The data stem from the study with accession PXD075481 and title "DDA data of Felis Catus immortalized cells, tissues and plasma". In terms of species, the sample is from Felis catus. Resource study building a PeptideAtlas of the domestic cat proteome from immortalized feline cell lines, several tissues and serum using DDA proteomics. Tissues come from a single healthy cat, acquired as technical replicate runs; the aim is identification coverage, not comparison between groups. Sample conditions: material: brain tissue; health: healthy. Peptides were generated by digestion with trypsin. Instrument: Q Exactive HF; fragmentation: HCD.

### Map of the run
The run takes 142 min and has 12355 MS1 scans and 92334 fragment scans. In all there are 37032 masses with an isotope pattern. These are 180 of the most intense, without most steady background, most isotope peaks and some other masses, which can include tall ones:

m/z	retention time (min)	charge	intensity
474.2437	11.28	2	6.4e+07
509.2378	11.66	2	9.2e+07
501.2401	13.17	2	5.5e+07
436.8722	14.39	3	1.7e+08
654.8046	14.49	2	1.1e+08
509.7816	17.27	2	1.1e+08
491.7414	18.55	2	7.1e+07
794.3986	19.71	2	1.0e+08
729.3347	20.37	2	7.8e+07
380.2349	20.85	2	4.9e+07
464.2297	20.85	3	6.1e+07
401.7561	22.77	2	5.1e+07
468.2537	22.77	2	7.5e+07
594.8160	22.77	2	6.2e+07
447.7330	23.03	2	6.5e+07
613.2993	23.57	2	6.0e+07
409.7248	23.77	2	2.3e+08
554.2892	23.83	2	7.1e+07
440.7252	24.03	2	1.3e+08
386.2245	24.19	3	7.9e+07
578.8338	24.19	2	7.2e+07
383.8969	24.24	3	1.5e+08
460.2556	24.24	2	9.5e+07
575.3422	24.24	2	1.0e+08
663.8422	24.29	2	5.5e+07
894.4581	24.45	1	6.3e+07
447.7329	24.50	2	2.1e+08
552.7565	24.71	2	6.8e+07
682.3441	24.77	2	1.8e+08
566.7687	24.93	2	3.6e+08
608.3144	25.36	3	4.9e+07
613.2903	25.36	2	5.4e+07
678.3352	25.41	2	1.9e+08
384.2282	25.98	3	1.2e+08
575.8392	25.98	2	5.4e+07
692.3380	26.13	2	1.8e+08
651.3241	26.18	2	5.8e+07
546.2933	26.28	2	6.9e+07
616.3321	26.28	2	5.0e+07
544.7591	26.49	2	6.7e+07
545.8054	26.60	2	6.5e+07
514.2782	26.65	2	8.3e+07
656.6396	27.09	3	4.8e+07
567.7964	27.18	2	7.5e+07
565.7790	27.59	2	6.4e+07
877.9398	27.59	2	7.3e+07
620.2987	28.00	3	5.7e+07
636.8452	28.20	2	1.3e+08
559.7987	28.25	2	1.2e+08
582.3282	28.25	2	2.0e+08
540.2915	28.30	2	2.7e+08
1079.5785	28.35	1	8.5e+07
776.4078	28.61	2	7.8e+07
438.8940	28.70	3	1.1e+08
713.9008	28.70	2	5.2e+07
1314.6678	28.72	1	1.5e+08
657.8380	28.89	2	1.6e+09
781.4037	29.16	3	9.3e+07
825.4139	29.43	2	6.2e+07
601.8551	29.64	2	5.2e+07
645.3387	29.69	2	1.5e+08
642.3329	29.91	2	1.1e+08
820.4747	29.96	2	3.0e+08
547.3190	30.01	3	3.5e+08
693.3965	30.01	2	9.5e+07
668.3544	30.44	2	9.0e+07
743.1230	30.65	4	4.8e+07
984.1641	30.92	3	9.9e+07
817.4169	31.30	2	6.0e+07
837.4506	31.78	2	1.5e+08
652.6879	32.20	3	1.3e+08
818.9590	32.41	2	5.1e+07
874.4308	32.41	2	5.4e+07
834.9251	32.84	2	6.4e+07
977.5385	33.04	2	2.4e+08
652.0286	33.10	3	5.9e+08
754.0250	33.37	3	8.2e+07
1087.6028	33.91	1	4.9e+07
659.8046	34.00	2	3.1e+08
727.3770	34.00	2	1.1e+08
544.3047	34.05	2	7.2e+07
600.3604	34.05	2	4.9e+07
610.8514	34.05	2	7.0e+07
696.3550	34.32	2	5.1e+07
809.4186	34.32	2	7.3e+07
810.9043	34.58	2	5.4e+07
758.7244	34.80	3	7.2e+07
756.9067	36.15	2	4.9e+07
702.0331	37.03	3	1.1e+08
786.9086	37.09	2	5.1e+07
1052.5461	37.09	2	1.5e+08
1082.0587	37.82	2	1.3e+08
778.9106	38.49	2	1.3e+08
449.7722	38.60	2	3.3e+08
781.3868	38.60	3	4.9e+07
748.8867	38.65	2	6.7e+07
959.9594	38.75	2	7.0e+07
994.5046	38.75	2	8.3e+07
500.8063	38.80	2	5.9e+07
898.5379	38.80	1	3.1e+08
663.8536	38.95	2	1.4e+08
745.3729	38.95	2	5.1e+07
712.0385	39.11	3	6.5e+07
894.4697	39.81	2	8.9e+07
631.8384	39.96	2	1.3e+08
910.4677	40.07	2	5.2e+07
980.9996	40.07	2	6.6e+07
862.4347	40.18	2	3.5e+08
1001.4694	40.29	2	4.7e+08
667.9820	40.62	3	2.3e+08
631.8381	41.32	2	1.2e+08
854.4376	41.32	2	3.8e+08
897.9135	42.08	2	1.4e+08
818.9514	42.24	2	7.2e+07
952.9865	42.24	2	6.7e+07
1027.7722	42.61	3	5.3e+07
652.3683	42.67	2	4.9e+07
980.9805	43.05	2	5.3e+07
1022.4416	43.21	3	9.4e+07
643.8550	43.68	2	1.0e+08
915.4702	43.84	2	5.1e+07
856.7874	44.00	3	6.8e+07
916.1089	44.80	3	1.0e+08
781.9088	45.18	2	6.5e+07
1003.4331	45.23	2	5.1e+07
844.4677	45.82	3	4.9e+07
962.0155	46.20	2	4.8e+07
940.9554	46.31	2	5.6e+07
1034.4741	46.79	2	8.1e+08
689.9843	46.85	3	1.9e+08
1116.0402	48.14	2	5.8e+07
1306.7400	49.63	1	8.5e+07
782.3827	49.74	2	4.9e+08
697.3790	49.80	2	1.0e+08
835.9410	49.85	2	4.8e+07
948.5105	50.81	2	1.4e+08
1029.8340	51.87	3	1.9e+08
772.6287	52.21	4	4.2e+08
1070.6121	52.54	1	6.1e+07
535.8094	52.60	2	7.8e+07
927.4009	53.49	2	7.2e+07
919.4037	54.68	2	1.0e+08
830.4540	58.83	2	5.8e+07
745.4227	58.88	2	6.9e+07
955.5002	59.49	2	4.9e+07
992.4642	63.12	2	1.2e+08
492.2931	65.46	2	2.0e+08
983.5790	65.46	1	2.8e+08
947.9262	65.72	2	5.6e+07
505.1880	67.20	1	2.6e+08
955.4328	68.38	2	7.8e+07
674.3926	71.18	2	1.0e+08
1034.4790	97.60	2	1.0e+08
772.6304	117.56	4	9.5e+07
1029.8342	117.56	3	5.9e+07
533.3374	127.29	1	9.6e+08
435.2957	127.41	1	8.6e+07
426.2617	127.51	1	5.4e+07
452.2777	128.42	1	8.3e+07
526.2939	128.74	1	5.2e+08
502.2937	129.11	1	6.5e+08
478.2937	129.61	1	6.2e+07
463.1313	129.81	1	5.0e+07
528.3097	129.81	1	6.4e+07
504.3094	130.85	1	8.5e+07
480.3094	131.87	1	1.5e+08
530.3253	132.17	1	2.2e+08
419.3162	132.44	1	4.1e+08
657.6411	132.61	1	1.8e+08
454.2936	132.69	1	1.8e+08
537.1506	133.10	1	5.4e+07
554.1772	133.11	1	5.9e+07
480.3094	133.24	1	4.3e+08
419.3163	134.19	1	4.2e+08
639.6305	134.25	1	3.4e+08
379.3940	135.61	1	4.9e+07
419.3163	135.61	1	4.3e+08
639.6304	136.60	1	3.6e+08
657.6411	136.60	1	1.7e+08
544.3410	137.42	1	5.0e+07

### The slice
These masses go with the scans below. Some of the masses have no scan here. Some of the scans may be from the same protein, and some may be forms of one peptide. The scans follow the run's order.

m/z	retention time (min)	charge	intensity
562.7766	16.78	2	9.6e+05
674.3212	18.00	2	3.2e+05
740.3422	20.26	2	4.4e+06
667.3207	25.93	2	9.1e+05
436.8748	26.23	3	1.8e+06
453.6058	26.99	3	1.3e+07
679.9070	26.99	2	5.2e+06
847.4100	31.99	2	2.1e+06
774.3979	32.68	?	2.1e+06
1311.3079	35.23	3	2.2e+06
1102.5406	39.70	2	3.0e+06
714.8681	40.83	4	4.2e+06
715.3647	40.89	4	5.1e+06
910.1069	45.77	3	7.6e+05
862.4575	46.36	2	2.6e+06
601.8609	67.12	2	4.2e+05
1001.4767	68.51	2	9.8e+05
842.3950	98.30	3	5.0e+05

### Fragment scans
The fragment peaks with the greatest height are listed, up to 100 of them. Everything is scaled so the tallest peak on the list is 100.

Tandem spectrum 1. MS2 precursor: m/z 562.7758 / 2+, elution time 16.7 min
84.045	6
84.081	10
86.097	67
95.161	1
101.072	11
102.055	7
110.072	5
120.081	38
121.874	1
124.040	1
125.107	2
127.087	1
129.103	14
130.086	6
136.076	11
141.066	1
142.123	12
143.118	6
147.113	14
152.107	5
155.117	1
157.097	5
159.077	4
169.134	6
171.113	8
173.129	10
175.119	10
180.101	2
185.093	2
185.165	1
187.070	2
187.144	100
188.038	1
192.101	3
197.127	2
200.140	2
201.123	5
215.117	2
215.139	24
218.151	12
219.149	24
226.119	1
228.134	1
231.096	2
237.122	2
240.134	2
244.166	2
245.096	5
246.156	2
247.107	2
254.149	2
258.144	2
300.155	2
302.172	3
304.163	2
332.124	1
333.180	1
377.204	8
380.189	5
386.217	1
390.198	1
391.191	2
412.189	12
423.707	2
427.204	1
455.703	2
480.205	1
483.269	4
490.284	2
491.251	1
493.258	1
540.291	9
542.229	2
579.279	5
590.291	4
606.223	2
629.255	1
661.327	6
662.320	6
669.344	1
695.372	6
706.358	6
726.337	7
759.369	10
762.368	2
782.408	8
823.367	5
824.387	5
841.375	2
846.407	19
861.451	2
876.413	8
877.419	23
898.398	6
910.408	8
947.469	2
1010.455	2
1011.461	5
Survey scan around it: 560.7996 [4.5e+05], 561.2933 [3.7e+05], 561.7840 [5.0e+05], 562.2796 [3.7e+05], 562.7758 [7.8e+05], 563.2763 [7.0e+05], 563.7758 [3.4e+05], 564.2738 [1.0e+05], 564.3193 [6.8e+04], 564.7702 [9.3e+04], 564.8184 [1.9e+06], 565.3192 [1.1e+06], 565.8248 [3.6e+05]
Proposed sequence: LTGM[Oxidation]SEITEK 0.99
Fragment ions: 147.113 y1+; 377.204 y3+; 490.284 y4+; 706.358 y6+; 427.204 y7++; 910.408 y8+; 1011.461 y9+; 215.139 b2+; 129.103 y1-H2O+; 130.086 y1-NH3+; 258.144 y2-H2O+; 947.469 y9-CH4SO+; 197.127 b2-H2O+; 254.149 b3-H2O+; 187.144 a2+; 244.166 a3+; 84.045 E-H2O immonium; 84.081 K-NH3 immonium; 86.097 L/I immonium; 102.055 E immonium
Looks chimeric with: GGLGDGEGPPGGR/2 at m/z 563.27, with 175.119 y1+; 228.134 b3+; 483.269 y5+; 540.291 y6+; 841.375 y9+; 898.398 y10+

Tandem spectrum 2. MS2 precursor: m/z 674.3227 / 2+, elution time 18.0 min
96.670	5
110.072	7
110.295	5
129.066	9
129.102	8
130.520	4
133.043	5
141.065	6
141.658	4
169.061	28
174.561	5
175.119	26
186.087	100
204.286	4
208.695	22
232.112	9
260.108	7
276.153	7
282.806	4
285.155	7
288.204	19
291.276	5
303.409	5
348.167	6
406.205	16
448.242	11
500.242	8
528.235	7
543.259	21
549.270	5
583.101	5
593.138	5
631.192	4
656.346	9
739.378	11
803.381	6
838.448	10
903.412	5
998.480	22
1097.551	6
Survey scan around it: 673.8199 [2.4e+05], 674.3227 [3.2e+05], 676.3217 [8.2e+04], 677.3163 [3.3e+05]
Proposed sequence: no peptide assigned

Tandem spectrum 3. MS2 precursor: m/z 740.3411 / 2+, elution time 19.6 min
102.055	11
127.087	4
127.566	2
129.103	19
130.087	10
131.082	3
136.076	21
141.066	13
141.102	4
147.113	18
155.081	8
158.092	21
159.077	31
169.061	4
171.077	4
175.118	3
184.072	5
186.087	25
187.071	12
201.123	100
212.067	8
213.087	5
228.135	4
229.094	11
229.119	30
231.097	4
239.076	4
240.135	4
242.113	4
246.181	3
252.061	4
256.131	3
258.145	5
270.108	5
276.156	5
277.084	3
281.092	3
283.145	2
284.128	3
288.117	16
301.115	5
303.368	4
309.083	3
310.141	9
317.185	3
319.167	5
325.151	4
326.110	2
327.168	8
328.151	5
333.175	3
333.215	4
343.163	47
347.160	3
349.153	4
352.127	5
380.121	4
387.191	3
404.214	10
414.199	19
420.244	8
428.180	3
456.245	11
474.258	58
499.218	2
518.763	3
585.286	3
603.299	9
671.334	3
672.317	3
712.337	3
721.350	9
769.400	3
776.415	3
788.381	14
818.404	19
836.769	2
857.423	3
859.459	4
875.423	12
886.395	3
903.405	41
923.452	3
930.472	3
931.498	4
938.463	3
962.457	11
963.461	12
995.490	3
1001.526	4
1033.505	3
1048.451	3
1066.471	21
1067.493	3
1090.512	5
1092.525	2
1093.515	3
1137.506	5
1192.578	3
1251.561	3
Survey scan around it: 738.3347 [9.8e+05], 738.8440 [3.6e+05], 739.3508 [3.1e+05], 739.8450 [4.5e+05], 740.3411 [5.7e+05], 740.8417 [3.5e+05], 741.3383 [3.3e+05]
Proposed sequence: DINAYN[Deamidated]GQEPTEK 0.99
Fragment ions: 147.113 y1+; 276.156 y2+; 474.258 y4+; 603.299 y5+; 788.381 y7+; 903.405 y8+; 1066.471 y9+; 1137.506 y10+; 1251.561 y11+; 229.119 b2+; 343.163 b3+; 414.199 b4+; 129.103 y1-H2O+; 130.087 y1-NH3+; 258.145 y2-H2O+; 456.245 y4-H2O+; 585.286 y5-H2O+; 1048.451 y9-H2O+; 325.151 b3-H2O+; 201.123 a2+; 158.092 int. NA-CO; 186.087 int. NA; 213.087 int. TE-H2O; 228.135 int. IN; 231.097 int. TE; 301.115 int. N[Deamidated]GQ; 310.141 int. EPT-H2O; 328.151 int. EPT; 349.153 int. NAY; 102.055 E immonium; 136.076 Y immonium

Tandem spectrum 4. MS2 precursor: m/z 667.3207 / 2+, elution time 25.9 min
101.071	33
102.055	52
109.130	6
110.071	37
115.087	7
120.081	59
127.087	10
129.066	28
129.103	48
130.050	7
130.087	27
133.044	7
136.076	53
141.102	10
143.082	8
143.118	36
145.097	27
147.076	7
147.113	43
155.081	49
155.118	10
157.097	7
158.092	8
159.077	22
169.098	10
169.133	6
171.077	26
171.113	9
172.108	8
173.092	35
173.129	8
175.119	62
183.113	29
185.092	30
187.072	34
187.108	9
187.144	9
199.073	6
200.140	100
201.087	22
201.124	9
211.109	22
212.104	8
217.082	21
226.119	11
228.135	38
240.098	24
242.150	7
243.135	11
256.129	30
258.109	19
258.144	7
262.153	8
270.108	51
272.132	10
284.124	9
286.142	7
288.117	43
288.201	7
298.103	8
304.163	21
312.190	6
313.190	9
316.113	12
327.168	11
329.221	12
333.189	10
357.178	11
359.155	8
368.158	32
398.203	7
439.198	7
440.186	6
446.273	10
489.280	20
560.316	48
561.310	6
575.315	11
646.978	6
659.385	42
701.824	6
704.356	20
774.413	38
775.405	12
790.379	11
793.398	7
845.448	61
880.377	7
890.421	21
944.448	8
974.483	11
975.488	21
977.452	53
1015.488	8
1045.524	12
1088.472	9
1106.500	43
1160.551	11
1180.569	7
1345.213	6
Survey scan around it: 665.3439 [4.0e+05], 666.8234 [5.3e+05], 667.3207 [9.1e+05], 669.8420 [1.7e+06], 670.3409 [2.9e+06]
Proposed sequence: NLESGEEELASR 0.99
Fragment ions: 175.119 y1+; 262.153 y2+; 333.189 y3+; 446.273 y4+; 575.315 y5+; 704.356 y6+; 890.421 y8+; 977.452 y9+; 1106.500 y10+; 228.135 b2+; 357.178 b3+; 158.092 y1-NH3+; 211.109 b2-NH3+; 200.140 a2+; 298.103 int. GEE-H2O; 316.113 int. GEE; 102.055 E immonium
Looks chimeric with: ATDAEADVASLNR/2 at m/z 666.82, with 173.092 b2+; 288.117 b3+; 359.155 b4+; 489.280 y4+; 560.316 y5+; 659.385 y6+; 774.413 y7+; 845.448 y8+; 1045.524 y10+; 1160.551 y11+

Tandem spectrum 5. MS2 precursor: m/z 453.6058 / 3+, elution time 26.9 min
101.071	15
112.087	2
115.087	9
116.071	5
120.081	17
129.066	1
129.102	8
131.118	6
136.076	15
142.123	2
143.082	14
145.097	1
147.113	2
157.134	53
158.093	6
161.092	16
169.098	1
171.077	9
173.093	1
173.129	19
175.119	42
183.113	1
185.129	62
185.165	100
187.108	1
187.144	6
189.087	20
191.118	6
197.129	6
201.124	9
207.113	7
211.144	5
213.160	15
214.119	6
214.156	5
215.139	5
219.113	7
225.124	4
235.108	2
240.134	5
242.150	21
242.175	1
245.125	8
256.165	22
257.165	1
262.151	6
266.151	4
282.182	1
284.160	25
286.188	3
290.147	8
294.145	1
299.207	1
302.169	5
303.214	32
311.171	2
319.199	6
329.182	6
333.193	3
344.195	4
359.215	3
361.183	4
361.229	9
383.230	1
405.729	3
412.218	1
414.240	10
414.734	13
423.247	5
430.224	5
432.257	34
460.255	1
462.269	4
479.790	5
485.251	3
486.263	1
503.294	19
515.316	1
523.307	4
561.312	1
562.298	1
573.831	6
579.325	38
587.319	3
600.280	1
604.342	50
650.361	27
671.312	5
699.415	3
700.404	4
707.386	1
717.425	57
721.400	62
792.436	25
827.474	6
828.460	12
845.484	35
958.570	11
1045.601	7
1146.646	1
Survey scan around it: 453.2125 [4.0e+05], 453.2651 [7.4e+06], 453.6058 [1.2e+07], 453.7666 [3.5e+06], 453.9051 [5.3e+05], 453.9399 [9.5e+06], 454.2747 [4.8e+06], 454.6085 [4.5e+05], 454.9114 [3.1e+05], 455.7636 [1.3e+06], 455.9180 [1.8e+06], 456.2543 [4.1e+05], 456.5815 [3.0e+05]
Proposed sequence: VITSLQLTAEKR 0.99
Fragment ions: 175.119 y1+; 303.214 y2+; 432.257 y3+; 503.294 y4+; 604.342 y5+; 717.425 y6+; 359.215 y6++; 845.484 y7+; 423.247 y7++; 958.570 y8+; 479.790 y8++; 1045.601 y9+; 523.307 y9++; 1146.646 y10+; 573.831 y10++; 213.160 b2+; 158.093 y1-NH3+; 286.188 y2-NH3+; 486.263 y4-NH3+; 587.319 y5-NH3+; 699.415 y6-H2O+; 700.404 y6-NH3+; 827.474 y7-H2O+; 828.460 y7-NH3+; 414.734 y7-NH3++; 383.230 b4-H2O+; 185.165 a2+; 145.097 int. TA-CO; 161.092 int. TS-CO; 171.077 int. TS-H2O; 173.093 int. TA; 173.129 int. SL-CO; 183.113 int. SL-H2O; 187.144 int. IT-CO; 189.087 int. TS; 197.129 int. IT-H2O; 201.124 int. SL; 214.156 int. LQ-CO; 215.139 int. IT; 242.150 int. LQ; 284.160 int. ITS-H2O; 302.169 int. ITS; 311.171 int. SLQ-H2O; 329.182 int. SLQ; 101.071 Q immonium; 112.087 R-NH3 immonium
Looks chimeric with: LAAAFAVSR/2 at m/z 453.27, with 185.129 b2+; 256.165 b3+; 262.151 y2+; 579.325 y5+; 650.361 y6+; 721.400 y7+; 792.436 y8+

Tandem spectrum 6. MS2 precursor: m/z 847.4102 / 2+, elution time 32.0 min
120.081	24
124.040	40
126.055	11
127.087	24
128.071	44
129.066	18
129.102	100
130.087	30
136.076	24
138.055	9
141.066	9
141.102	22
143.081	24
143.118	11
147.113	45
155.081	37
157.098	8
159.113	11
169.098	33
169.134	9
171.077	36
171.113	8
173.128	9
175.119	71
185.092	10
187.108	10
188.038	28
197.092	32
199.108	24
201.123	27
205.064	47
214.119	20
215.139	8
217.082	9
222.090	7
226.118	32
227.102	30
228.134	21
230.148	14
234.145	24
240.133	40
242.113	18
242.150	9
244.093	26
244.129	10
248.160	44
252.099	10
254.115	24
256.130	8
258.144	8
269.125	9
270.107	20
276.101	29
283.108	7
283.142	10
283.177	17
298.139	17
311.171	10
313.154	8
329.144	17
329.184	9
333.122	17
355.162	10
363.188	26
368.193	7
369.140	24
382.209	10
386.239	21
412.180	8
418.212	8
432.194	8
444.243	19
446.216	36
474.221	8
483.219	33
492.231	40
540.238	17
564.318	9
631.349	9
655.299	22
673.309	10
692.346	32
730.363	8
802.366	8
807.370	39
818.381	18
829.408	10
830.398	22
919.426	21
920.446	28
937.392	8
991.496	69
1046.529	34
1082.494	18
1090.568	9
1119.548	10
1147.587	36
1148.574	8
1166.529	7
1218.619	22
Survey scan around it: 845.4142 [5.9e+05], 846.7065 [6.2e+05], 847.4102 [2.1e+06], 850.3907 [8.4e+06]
Proposed sequence: GDVGM[Oxidation]AGVAIDTVEDTK 0.99
Fragment ions: 147.113 y1+; 248.160 y2+; 363.188 y3+; 492.231 y4+; 692.346 y6+; 807.370 y7+; 920.446 y8+; 991.496 y9+; 1090.568 y10+; 1147.587 y11+; 1218.619 y12+; 329.144 b4+; 129.102 y1-H2O+; 130.087 y1-NH3+; 230.148 y2-H2O+; 474.221 y4-H2O+; 254.115 b3-H2O+; 412.180 b5-CH4SO+; 483.219 b6-CH4SO+; 540.238 b7-CH4SO+; 244.129 a3+; 228.134 int. AGV; 276.101 int. GM[Oxidation]A; 333.122 int. GM[Oxidation]AG

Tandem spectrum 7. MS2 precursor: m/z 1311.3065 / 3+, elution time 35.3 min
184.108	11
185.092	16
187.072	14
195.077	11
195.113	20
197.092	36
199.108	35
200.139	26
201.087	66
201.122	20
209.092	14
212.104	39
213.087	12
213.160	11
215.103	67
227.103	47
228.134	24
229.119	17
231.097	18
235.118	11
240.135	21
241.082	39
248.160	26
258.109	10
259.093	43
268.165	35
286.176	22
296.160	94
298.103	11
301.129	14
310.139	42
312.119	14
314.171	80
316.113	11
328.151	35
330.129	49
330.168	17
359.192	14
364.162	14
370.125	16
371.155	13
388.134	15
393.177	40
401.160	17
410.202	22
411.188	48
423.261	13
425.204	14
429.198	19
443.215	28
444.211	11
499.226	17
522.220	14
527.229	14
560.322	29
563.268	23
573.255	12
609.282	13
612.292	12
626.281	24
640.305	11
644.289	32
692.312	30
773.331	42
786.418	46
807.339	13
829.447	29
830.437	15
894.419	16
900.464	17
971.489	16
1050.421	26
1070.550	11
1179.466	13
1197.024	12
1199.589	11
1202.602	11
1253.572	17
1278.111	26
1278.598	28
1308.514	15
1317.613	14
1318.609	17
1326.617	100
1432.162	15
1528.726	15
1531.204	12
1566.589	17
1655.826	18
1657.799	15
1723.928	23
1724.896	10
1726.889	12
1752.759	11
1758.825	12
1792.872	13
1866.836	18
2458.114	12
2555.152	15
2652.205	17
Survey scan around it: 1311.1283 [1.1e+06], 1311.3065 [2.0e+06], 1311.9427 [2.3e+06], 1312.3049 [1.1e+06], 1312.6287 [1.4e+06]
Proposed sequence: [Acetyl]-ATVEPETTPTPNPPPSEEEKTESNQEVANPEHYIK 0.99
Fragment ions: 423.261 y3+; 560.322 y4+; 786.418 y6+; 900.464 y7+; 971.489 y8+; 1070.550 y9+; 1199.589 y10+; 1528.726 y13+; 1657.799 y14+; 1758.825 y15+; 2458.114 y21+; 2555.152 y22+; 1278.111 y22++; 2652.205 y23+; 1326.617 y23++; 1432.162 y25++; 1531.204 y27++; 215.103 b2+; 314.171 b3+; 443.215 b4+; 1317.613 y23-H2O++; 197.092 b2-H2O+; 296.160 b3-H2O+; 425.204 b4-H2O+; 286.176 a3+; 310.139 int. PET-H2O; 328.151 int. PET; 359.192 int. EKT; 364.162 int. PEH; 370.125 int. EEE-H2O; 388.134 int. EEE; 410.202 int. PTPN; 411.188 int. PPSE; 429.198 int. PETT; 640.305 int. PEHYI

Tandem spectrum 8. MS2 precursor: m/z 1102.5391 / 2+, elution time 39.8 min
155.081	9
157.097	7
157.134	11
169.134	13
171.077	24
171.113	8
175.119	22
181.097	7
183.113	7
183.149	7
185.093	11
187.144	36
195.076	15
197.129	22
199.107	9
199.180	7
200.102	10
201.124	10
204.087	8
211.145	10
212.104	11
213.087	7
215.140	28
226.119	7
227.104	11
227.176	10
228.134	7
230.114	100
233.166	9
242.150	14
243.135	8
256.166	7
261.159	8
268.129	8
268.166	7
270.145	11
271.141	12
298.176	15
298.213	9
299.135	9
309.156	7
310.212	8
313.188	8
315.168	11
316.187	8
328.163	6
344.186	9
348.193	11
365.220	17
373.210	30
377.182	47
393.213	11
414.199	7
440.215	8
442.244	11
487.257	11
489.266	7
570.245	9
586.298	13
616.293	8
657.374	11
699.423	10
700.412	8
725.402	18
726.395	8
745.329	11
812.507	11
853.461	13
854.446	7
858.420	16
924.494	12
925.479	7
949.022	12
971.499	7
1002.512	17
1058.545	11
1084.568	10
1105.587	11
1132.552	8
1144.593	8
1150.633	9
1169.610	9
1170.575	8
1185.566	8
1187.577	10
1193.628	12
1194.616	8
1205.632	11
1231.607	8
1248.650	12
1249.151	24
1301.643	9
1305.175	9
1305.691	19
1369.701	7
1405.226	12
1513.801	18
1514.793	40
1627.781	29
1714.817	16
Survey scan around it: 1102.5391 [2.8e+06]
Proposed sequence: TQFLSPTQNESLLEENPEK 0.99
Fragment ions: 373.210 y3+; 487.257 y4+; 616.293 y5+; 745.329 y6+; 858.420 y7+; 971.499 y8+; 1058.545 y9+; 1187.577 y10+; 1301.643 y11+; 1627.781 y14+; 1714.817 y15+; 230.114 b2+; 377.182 b3+; 1170.575 y10-NH3+; 212.104 b2-H2O+; 213.087 b2-NH3+; 298.176 int. LSP; 348.193 int. FLS; 414.199 int. SPTQ

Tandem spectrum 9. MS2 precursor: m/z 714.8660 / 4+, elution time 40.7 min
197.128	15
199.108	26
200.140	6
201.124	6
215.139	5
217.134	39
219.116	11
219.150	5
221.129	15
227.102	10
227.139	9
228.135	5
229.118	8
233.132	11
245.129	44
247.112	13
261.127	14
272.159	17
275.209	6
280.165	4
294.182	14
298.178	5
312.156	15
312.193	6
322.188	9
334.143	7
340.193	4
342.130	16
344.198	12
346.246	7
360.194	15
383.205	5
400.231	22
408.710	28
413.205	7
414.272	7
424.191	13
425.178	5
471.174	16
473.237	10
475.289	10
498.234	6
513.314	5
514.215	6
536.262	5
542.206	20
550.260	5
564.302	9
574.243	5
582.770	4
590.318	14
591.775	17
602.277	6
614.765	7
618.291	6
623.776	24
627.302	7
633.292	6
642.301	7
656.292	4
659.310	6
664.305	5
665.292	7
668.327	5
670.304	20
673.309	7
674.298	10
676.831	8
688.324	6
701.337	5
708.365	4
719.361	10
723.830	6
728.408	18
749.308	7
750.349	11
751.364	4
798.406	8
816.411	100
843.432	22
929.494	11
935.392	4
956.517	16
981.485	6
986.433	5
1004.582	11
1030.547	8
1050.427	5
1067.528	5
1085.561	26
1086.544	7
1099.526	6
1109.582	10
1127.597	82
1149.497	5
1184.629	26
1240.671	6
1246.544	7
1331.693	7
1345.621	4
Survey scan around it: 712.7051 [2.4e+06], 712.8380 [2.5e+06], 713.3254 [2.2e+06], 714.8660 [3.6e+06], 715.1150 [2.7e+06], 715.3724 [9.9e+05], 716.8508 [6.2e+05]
Proposed sequence: VATPVDWKDGDSVM[Oxidation]VLPTIPEDEAKK 0.90
Fragment ions: 275.209 y2+; 346.246 y3+; 475.289 y4+; 590.318 y5+; 719.361 y6+; 816.411 y7+; 408.710 y7++; 929.494 y8+; 1030.547 y9+; 1127.597 y10+; 564.302 y10++; 1240.671 y11+; 272.159 b3+; 798.406 y7-H2O+; 1109.582 y10-H2O+; 676.831 b13-H2O++; 750.349 b14-H2O++; 280.165 int. TPV-H2O; 294.182 int. LPT-H2O; 298.178 int. TPV; 312.156 int. PVD; 312.193 int. LPT; 334.143 int. SVM[Oxidation]; 342.130 int. PED; 360.194 int. M[Oxidation]VL; 413.205 int. TPVD; 471.174 int. PEDE; 498.234 int. PVDW; 670.304 int. PEDEAK

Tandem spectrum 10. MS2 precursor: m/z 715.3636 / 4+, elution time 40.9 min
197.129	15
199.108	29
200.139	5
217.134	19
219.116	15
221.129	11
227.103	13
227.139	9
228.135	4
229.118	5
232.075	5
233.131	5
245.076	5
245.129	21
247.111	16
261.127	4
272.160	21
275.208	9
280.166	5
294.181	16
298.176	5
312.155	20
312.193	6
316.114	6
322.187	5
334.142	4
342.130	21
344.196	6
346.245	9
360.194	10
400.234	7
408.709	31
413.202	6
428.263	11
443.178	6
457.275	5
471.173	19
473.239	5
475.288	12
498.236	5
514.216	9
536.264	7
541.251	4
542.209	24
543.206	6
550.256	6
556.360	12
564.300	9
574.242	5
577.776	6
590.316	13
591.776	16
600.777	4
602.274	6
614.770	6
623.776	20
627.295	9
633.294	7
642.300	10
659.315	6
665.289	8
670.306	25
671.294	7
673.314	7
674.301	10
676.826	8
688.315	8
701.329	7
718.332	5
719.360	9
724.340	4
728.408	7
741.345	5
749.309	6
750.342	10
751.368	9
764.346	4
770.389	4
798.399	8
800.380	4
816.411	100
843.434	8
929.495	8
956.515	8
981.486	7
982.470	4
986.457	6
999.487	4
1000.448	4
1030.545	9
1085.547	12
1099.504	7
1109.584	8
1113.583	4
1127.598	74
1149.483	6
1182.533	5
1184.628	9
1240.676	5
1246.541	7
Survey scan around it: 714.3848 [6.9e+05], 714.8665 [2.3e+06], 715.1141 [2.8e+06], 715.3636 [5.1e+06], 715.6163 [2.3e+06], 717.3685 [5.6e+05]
Proposed sequence: VATPVDWKDGDSVM[Oxidation]VLPTIPEDEAKK at M+2 0.60; alternatively VATP[Oxidation]VDWKDGDSVMVLPTIPEDEAKK at M+2 0.25
Fragment ions (top candidate): 275.208 y2+; 346.245 y3+; 475.288 y4+; 590.316 y5+; 719.360 y6+; 816.411 y7+; 408.709 y7++; 929.495 y8+; 1030.545 y9+; 1127.598 y10+; 564.300 y10++; 1240.676 y11+; 272.160 b3+; 457.275 y4-H2O+; 798.399 y7-H2O+; 1109.584 y10-H2O+; 627.295 b12-H2O++; 676.826 b13-H2O++; 750.342 b14-H2O++; 800.380 b15-NH3++; 280.166 int. TPV-H2O; 294.181 int. LPT-H2O; 298.176 int. TPV; 312.155 int. PVD; 312.193 int. LPT; 316.114 int. DEA; 334.142 int. SVM[Oxidation]; 342.130 int. PED; 360.194 int. M[Oxidation]VL; 413.202 int. TPVD; 471.173 int. PEDE; 498.236 int. PVDW; 542.209 int. PEDEA; 670.306 int. PEDEAK

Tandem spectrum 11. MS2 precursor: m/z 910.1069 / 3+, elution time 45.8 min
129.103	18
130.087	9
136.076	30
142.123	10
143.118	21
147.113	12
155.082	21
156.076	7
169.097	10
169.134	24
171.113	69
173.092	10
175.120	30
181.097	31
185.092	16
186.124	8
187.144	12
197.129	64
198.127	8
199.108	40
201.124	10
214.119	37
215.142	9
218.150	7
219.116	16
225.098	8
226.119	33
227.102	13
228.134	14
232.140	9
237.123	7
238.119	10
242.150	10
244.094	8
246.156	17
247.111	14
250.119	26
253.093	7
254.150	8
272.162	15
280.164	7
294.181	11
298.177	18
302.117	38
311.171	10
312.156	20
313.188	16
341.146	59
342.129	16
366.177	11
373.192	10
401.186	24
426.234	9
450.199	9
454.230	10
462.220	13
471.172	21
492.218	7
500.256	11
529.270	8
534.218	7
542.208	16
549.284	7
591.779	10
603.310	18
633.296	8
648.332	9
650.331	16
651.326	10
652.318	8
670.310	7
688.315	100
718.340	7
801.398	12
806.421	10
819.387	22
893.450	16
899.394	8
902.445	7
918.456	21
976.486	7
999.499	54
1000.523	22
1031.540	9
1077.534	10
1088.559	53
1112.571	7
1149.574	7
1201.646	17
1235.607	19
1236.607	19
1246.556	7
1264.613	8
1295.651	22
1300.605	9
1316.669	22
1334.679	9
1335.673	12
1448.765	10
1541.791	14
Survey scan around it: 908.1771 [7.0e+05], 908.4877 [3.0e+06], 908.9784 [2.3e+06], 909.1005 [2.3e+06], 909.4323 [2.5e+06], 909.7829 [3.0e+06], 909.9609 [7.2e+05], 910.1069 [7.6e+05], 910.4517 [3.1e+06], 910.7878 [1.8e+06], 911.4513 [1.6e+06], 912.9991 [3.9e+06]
Proposed sequence: VATPVDWKDGDSVM[Oxidation]VLPTIPEDEAK 0.90
Fragment ions: 147.113 y1+; 218.150 y2+; 462.220 y4+; 688.315 y6+; 801.398 y7+; 902.445 y8+; 999.499 y9+; 500.256 y9++; 171.113 b2+; 272.162 b3+; 129.103 y1-H2O+; 130.087 y1-NH3+; 201.124 y2-NH3+; 670.310 y6-H2O+; 254.150 b3-H2O+; 143.118 a2+; 280.164 int. TPV-H2O; 298.177 int. TPV; 312.156 int. PVD; 342.129 int. PED; 401.186 int. VDW; 471.172 int. PEDE; 542.208 int. PEDEA

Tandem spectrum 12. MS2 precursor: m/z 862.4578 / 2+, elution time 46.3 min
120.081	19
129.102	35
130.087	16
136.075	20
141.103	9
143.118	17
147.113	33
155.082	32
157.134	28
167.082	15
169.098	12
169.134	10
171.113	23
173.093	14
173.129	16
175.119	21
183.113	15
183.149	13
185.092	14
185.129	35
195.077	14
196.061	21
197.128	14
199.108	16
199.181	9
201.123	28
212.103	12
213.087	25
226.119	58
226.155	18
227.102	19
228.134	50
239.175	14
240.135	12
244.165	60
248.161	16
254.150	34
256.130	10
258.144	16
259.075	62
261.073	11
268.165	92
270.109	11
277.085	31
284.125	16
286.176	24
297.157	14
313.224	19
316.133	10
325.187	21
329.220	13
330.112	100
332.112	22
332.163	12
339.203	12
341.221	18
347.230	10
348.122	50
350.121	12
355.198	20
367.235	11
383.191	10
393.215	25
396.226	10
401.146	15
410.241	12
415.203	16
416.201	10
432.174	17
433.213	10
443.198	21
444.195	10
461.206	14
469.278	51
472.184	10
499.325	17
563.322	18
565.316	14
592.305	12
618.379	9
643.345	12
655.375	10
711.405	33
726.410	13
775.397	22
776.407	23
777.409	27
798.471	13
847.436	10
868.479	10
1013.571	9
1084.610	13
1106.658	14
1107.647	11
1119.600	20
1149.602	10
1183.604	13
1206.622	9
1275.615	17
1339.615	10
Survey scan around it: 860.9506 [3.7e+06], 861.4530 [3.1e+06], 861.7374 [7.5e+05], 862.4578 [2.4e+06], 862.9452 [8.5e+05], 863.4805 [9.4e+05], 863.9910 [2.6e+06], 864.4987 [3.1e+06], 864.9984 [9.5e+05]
Proposed sequence: IGIGLSPAM[Oxidation]SYSALVTK 0.90
Fragment ions: 147.113 y1+; 248.161 y2+; 347.230 y3+; 618.379 y6+; 868.479 y8+; 1183.604 y11+; 592.305 y11++; 777.409 y15++; 171.113 b2+; 341.221 b4+; 129.102 y1-H2O+; 130.087 y1-NH3+; 329.220 y3-H2O+; 1119.600 y11-CH4SO+; 143.118 a2+; 313.224 a4+; 136.075 Y immonium
Looks chimeric with: EM[Oxidation]ALLATSLPDGIM[Oxidation]VK/2 at m/z 860.95, with 277.085 b2+; 348.122 b3+; 393.215 y3+; 461.206 b4+; 563.322 y5+; 775.397 y7+

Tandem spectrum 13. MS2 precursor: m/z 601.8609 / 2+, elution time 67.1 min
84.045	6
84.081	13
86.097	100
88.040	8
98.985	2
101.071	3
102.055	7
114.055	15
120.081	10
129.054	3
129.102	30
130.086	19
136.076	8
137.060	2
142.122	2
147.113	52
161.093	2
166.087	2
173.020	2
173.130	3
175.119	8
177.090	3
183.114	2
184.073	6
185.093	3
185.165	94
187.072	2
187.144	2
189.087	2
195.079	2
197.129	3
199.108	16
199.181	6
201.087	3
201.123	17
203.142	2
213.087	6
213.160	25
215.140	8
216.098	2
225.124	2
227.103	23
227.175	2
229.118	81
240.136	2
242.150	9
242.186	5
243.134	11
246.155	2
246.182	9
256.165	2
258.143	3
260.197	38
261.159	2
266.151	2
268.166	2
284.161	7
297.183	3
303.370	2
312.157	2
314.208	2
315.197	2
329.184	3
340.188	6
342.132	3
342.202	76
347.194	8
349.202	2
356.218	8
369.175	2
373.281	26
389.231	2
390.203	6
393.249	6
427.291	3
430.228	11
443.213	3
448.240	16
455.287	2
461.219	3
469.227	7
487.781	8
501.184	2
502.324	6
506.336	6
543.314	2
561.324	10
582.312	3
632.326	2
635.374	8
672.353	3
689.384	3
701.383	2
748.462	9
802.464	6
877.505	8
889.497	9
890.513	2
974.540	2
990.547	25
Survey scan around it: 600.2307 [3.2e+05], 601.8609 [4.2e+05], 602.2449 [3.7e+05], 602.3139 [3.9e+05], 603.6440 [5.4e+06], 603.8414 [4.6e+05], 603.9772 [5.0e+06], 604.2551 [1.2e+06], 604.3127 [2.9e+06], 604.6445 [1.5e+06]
Relative to scan 5, the neutral mass is about 156.09 Da lighter. Recurring here: that scan's b2+. Moved by the same mass: scan 5's y6+ to 561.324 (y5+ here), y7+ to 689.384 (y6+ here), y8+ to 802.464 (y7+ here), y9+ to 889.497 (y8+ here), y10+ to 990.547 (y9+ here).
Proposed sequence: VITSLQLTAEK 0.99
Fragment ions: 147.113 y1+; 347.194 y3+; 448.240 y4+; 561.324 y5+; 689.384 y6+; 802.464 y7+; 889.497 y8+; 990.547 y9+; 213.160 b2+; 314.208 b3+; 129.102 y1-H2O+; 130.086 y1-NH3+; 258.143 y2-H2O+; 329.184 y3-H2O+; 430.228 y4-H2O+; 543.314 y5-H2O+; 672.353 y6-NH3+; 185.165 a2+; 84.045 E-H2O immonium; 84.081 K-NH3 immonium; 86.097 L/I immonium; 101.071 Q immonium; 102.055 E immonium

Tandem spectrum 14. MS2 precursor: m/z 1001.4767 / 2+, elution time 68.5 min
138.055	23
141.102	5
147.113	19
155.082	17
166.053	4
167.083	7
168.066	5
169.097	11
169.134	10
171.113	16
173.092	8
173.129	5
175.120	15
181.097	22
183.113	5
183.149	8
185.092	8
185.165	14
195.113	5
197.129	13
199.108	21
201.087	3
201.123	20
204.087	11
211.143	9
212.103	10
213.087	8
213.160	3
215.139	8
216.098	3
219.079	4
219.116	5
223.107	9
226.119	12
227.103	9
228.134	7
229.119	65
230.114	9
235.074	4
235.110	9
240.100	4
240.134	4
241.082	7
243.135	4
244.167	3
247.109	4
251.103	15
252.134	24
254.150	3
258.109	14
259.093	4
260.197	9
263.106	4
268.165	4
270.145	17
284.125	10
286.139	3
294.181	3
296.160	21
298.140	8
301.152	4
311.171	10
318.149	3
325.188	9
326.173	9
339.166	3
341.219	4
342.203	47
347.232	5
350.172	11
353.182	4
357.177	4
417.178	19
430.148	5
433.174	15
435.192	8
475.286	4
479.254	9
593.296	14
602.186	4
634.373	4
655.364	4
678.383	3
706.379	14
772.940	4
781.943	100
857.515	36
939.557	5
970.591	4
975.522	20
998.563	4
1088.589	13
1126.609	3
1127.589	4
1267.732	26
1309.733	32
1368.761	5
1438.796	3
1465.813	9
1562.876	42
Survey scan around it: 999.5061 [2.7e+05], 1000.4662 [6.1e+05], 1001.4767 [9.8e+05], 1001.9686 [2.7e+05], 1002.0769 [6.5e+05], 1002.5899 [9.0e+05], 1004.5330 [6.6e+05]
Proposed sequence: no reliable match

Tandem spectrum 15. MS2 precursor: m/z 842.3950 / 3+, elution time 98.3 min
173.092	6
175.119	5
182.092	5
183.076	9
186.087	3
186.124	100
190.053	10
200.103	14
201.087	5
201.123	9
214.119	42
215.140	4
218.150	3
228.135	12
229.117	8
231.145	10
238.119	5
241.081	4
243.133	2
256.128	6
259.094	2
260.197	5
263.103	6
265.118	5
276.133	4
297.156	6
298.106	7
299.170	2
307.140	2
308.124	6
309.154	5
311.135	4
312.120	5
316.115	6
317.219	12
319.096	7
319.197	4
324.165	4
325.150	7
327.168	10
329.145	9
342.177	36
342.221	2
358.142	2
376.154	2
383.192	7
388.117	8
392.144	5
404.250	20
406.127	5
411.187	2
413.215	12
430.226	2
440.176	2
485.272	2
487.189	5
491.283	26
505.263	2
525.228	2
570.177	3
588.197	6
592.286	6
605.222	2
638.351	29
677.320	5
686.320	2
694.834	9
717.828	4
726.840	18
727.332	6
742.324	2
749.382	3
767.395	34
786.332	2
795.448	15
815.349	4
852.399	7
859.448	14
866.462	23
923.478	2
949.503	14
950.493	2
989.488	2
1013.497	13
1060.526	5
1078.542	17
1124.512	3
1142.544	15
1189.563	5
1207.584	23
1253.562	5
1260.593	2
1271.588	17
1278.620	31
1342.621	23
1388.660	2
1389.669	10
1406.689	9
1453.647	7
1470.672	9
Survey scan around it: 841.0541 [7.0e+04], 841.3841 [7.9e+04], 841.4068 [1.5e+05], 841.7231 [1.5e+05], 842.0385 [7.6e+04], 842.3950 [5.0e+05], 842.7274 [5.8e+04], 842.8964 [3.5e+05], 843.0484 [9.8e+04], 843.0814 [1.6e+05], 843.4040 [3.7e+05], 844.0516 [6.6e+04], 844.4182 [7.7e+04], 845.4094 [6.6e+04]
Proposed sequence: no reliable match
Some peaks fit a peptide that may have been co-isolated: NVQAEEM[Oxidation]VEFSSGLK/2 at m/z 842.40, with 214.119 b2+; 260.197 y2+; 317.219 y3+; 342.177 b3+; 404.250 y4+; 413.215 b4+; 491.283 y5+; 638.351 y6+; 767.395 y7+; 866.462 y8+; 1013.497 y9+; 1142.544 y10+; 1271.588 y11+; 1342.621 y12+; 1470.672 y13+

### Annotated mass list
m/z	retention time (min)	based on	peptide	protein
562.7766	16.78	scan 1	LTGM[Oxidation]SEITEK	AP3B2
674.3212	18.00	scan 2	no label	-
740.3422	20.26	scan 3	DINAYN[Deamidated]GQEPTEK	PRDX6
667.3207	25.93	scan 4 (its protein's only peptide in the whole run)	NLESGEEELASR	PGAM5 (rests on one peptide)
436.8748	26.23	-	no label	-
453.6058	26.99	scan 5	VITSLQLTAEKR	PRDX6
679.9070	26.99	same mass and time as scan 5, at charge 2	VITSLQLTAEKR	PRDX6
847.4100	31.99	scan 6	GDVGM[Oxidation]AGVAIDTVEDTK	MMUT
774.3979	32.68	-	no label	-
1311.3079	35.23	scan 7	[Acetyl]-ATVEPETTPTPNPPPSEEEKTESNQEVANPEHYIK	EIF4E
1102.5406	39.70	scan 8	TQFLSPTQNESLLEENPEK	AP3B2
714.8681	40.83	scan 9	VATPVDWKDGDSVM[Oxidation]VLPTIPEDEAKK	PRDX6
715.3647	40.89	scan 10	VATPVDWKDGDSVM[Oxidation]VLPTIPEDEAKK at M+2 (site uncertain)	PRDX6
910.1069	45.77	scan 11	VATPVDWKDGDSVM[Oxidation]VLPTIPEDEAK	PRDX6
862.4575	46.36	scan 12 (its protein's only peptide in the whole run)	IGIGLSPAM[Oxidation]SYSALVTK	GRM5 (rests on one peptide)
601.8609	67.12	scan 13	VITSLQLTAEK	PRDX6
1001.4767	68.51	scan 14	no label	-
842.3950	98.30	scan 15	no label	-

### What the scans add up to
- Scans 1 and 8: 2 peptides of AP-3 complex subunit beta (AP3B2, A0ABI8A451). These scans cover residues 323-341 and 1064-1073 of its 1157 residues.
- Scans 3, 5, 9, 10, 11 and 13: 5 peptides of Peroxiredoxin-6 (PRDX6, A0ABI7WE97). These scans cover residues 107-119 and 185-222 of its 246 residues.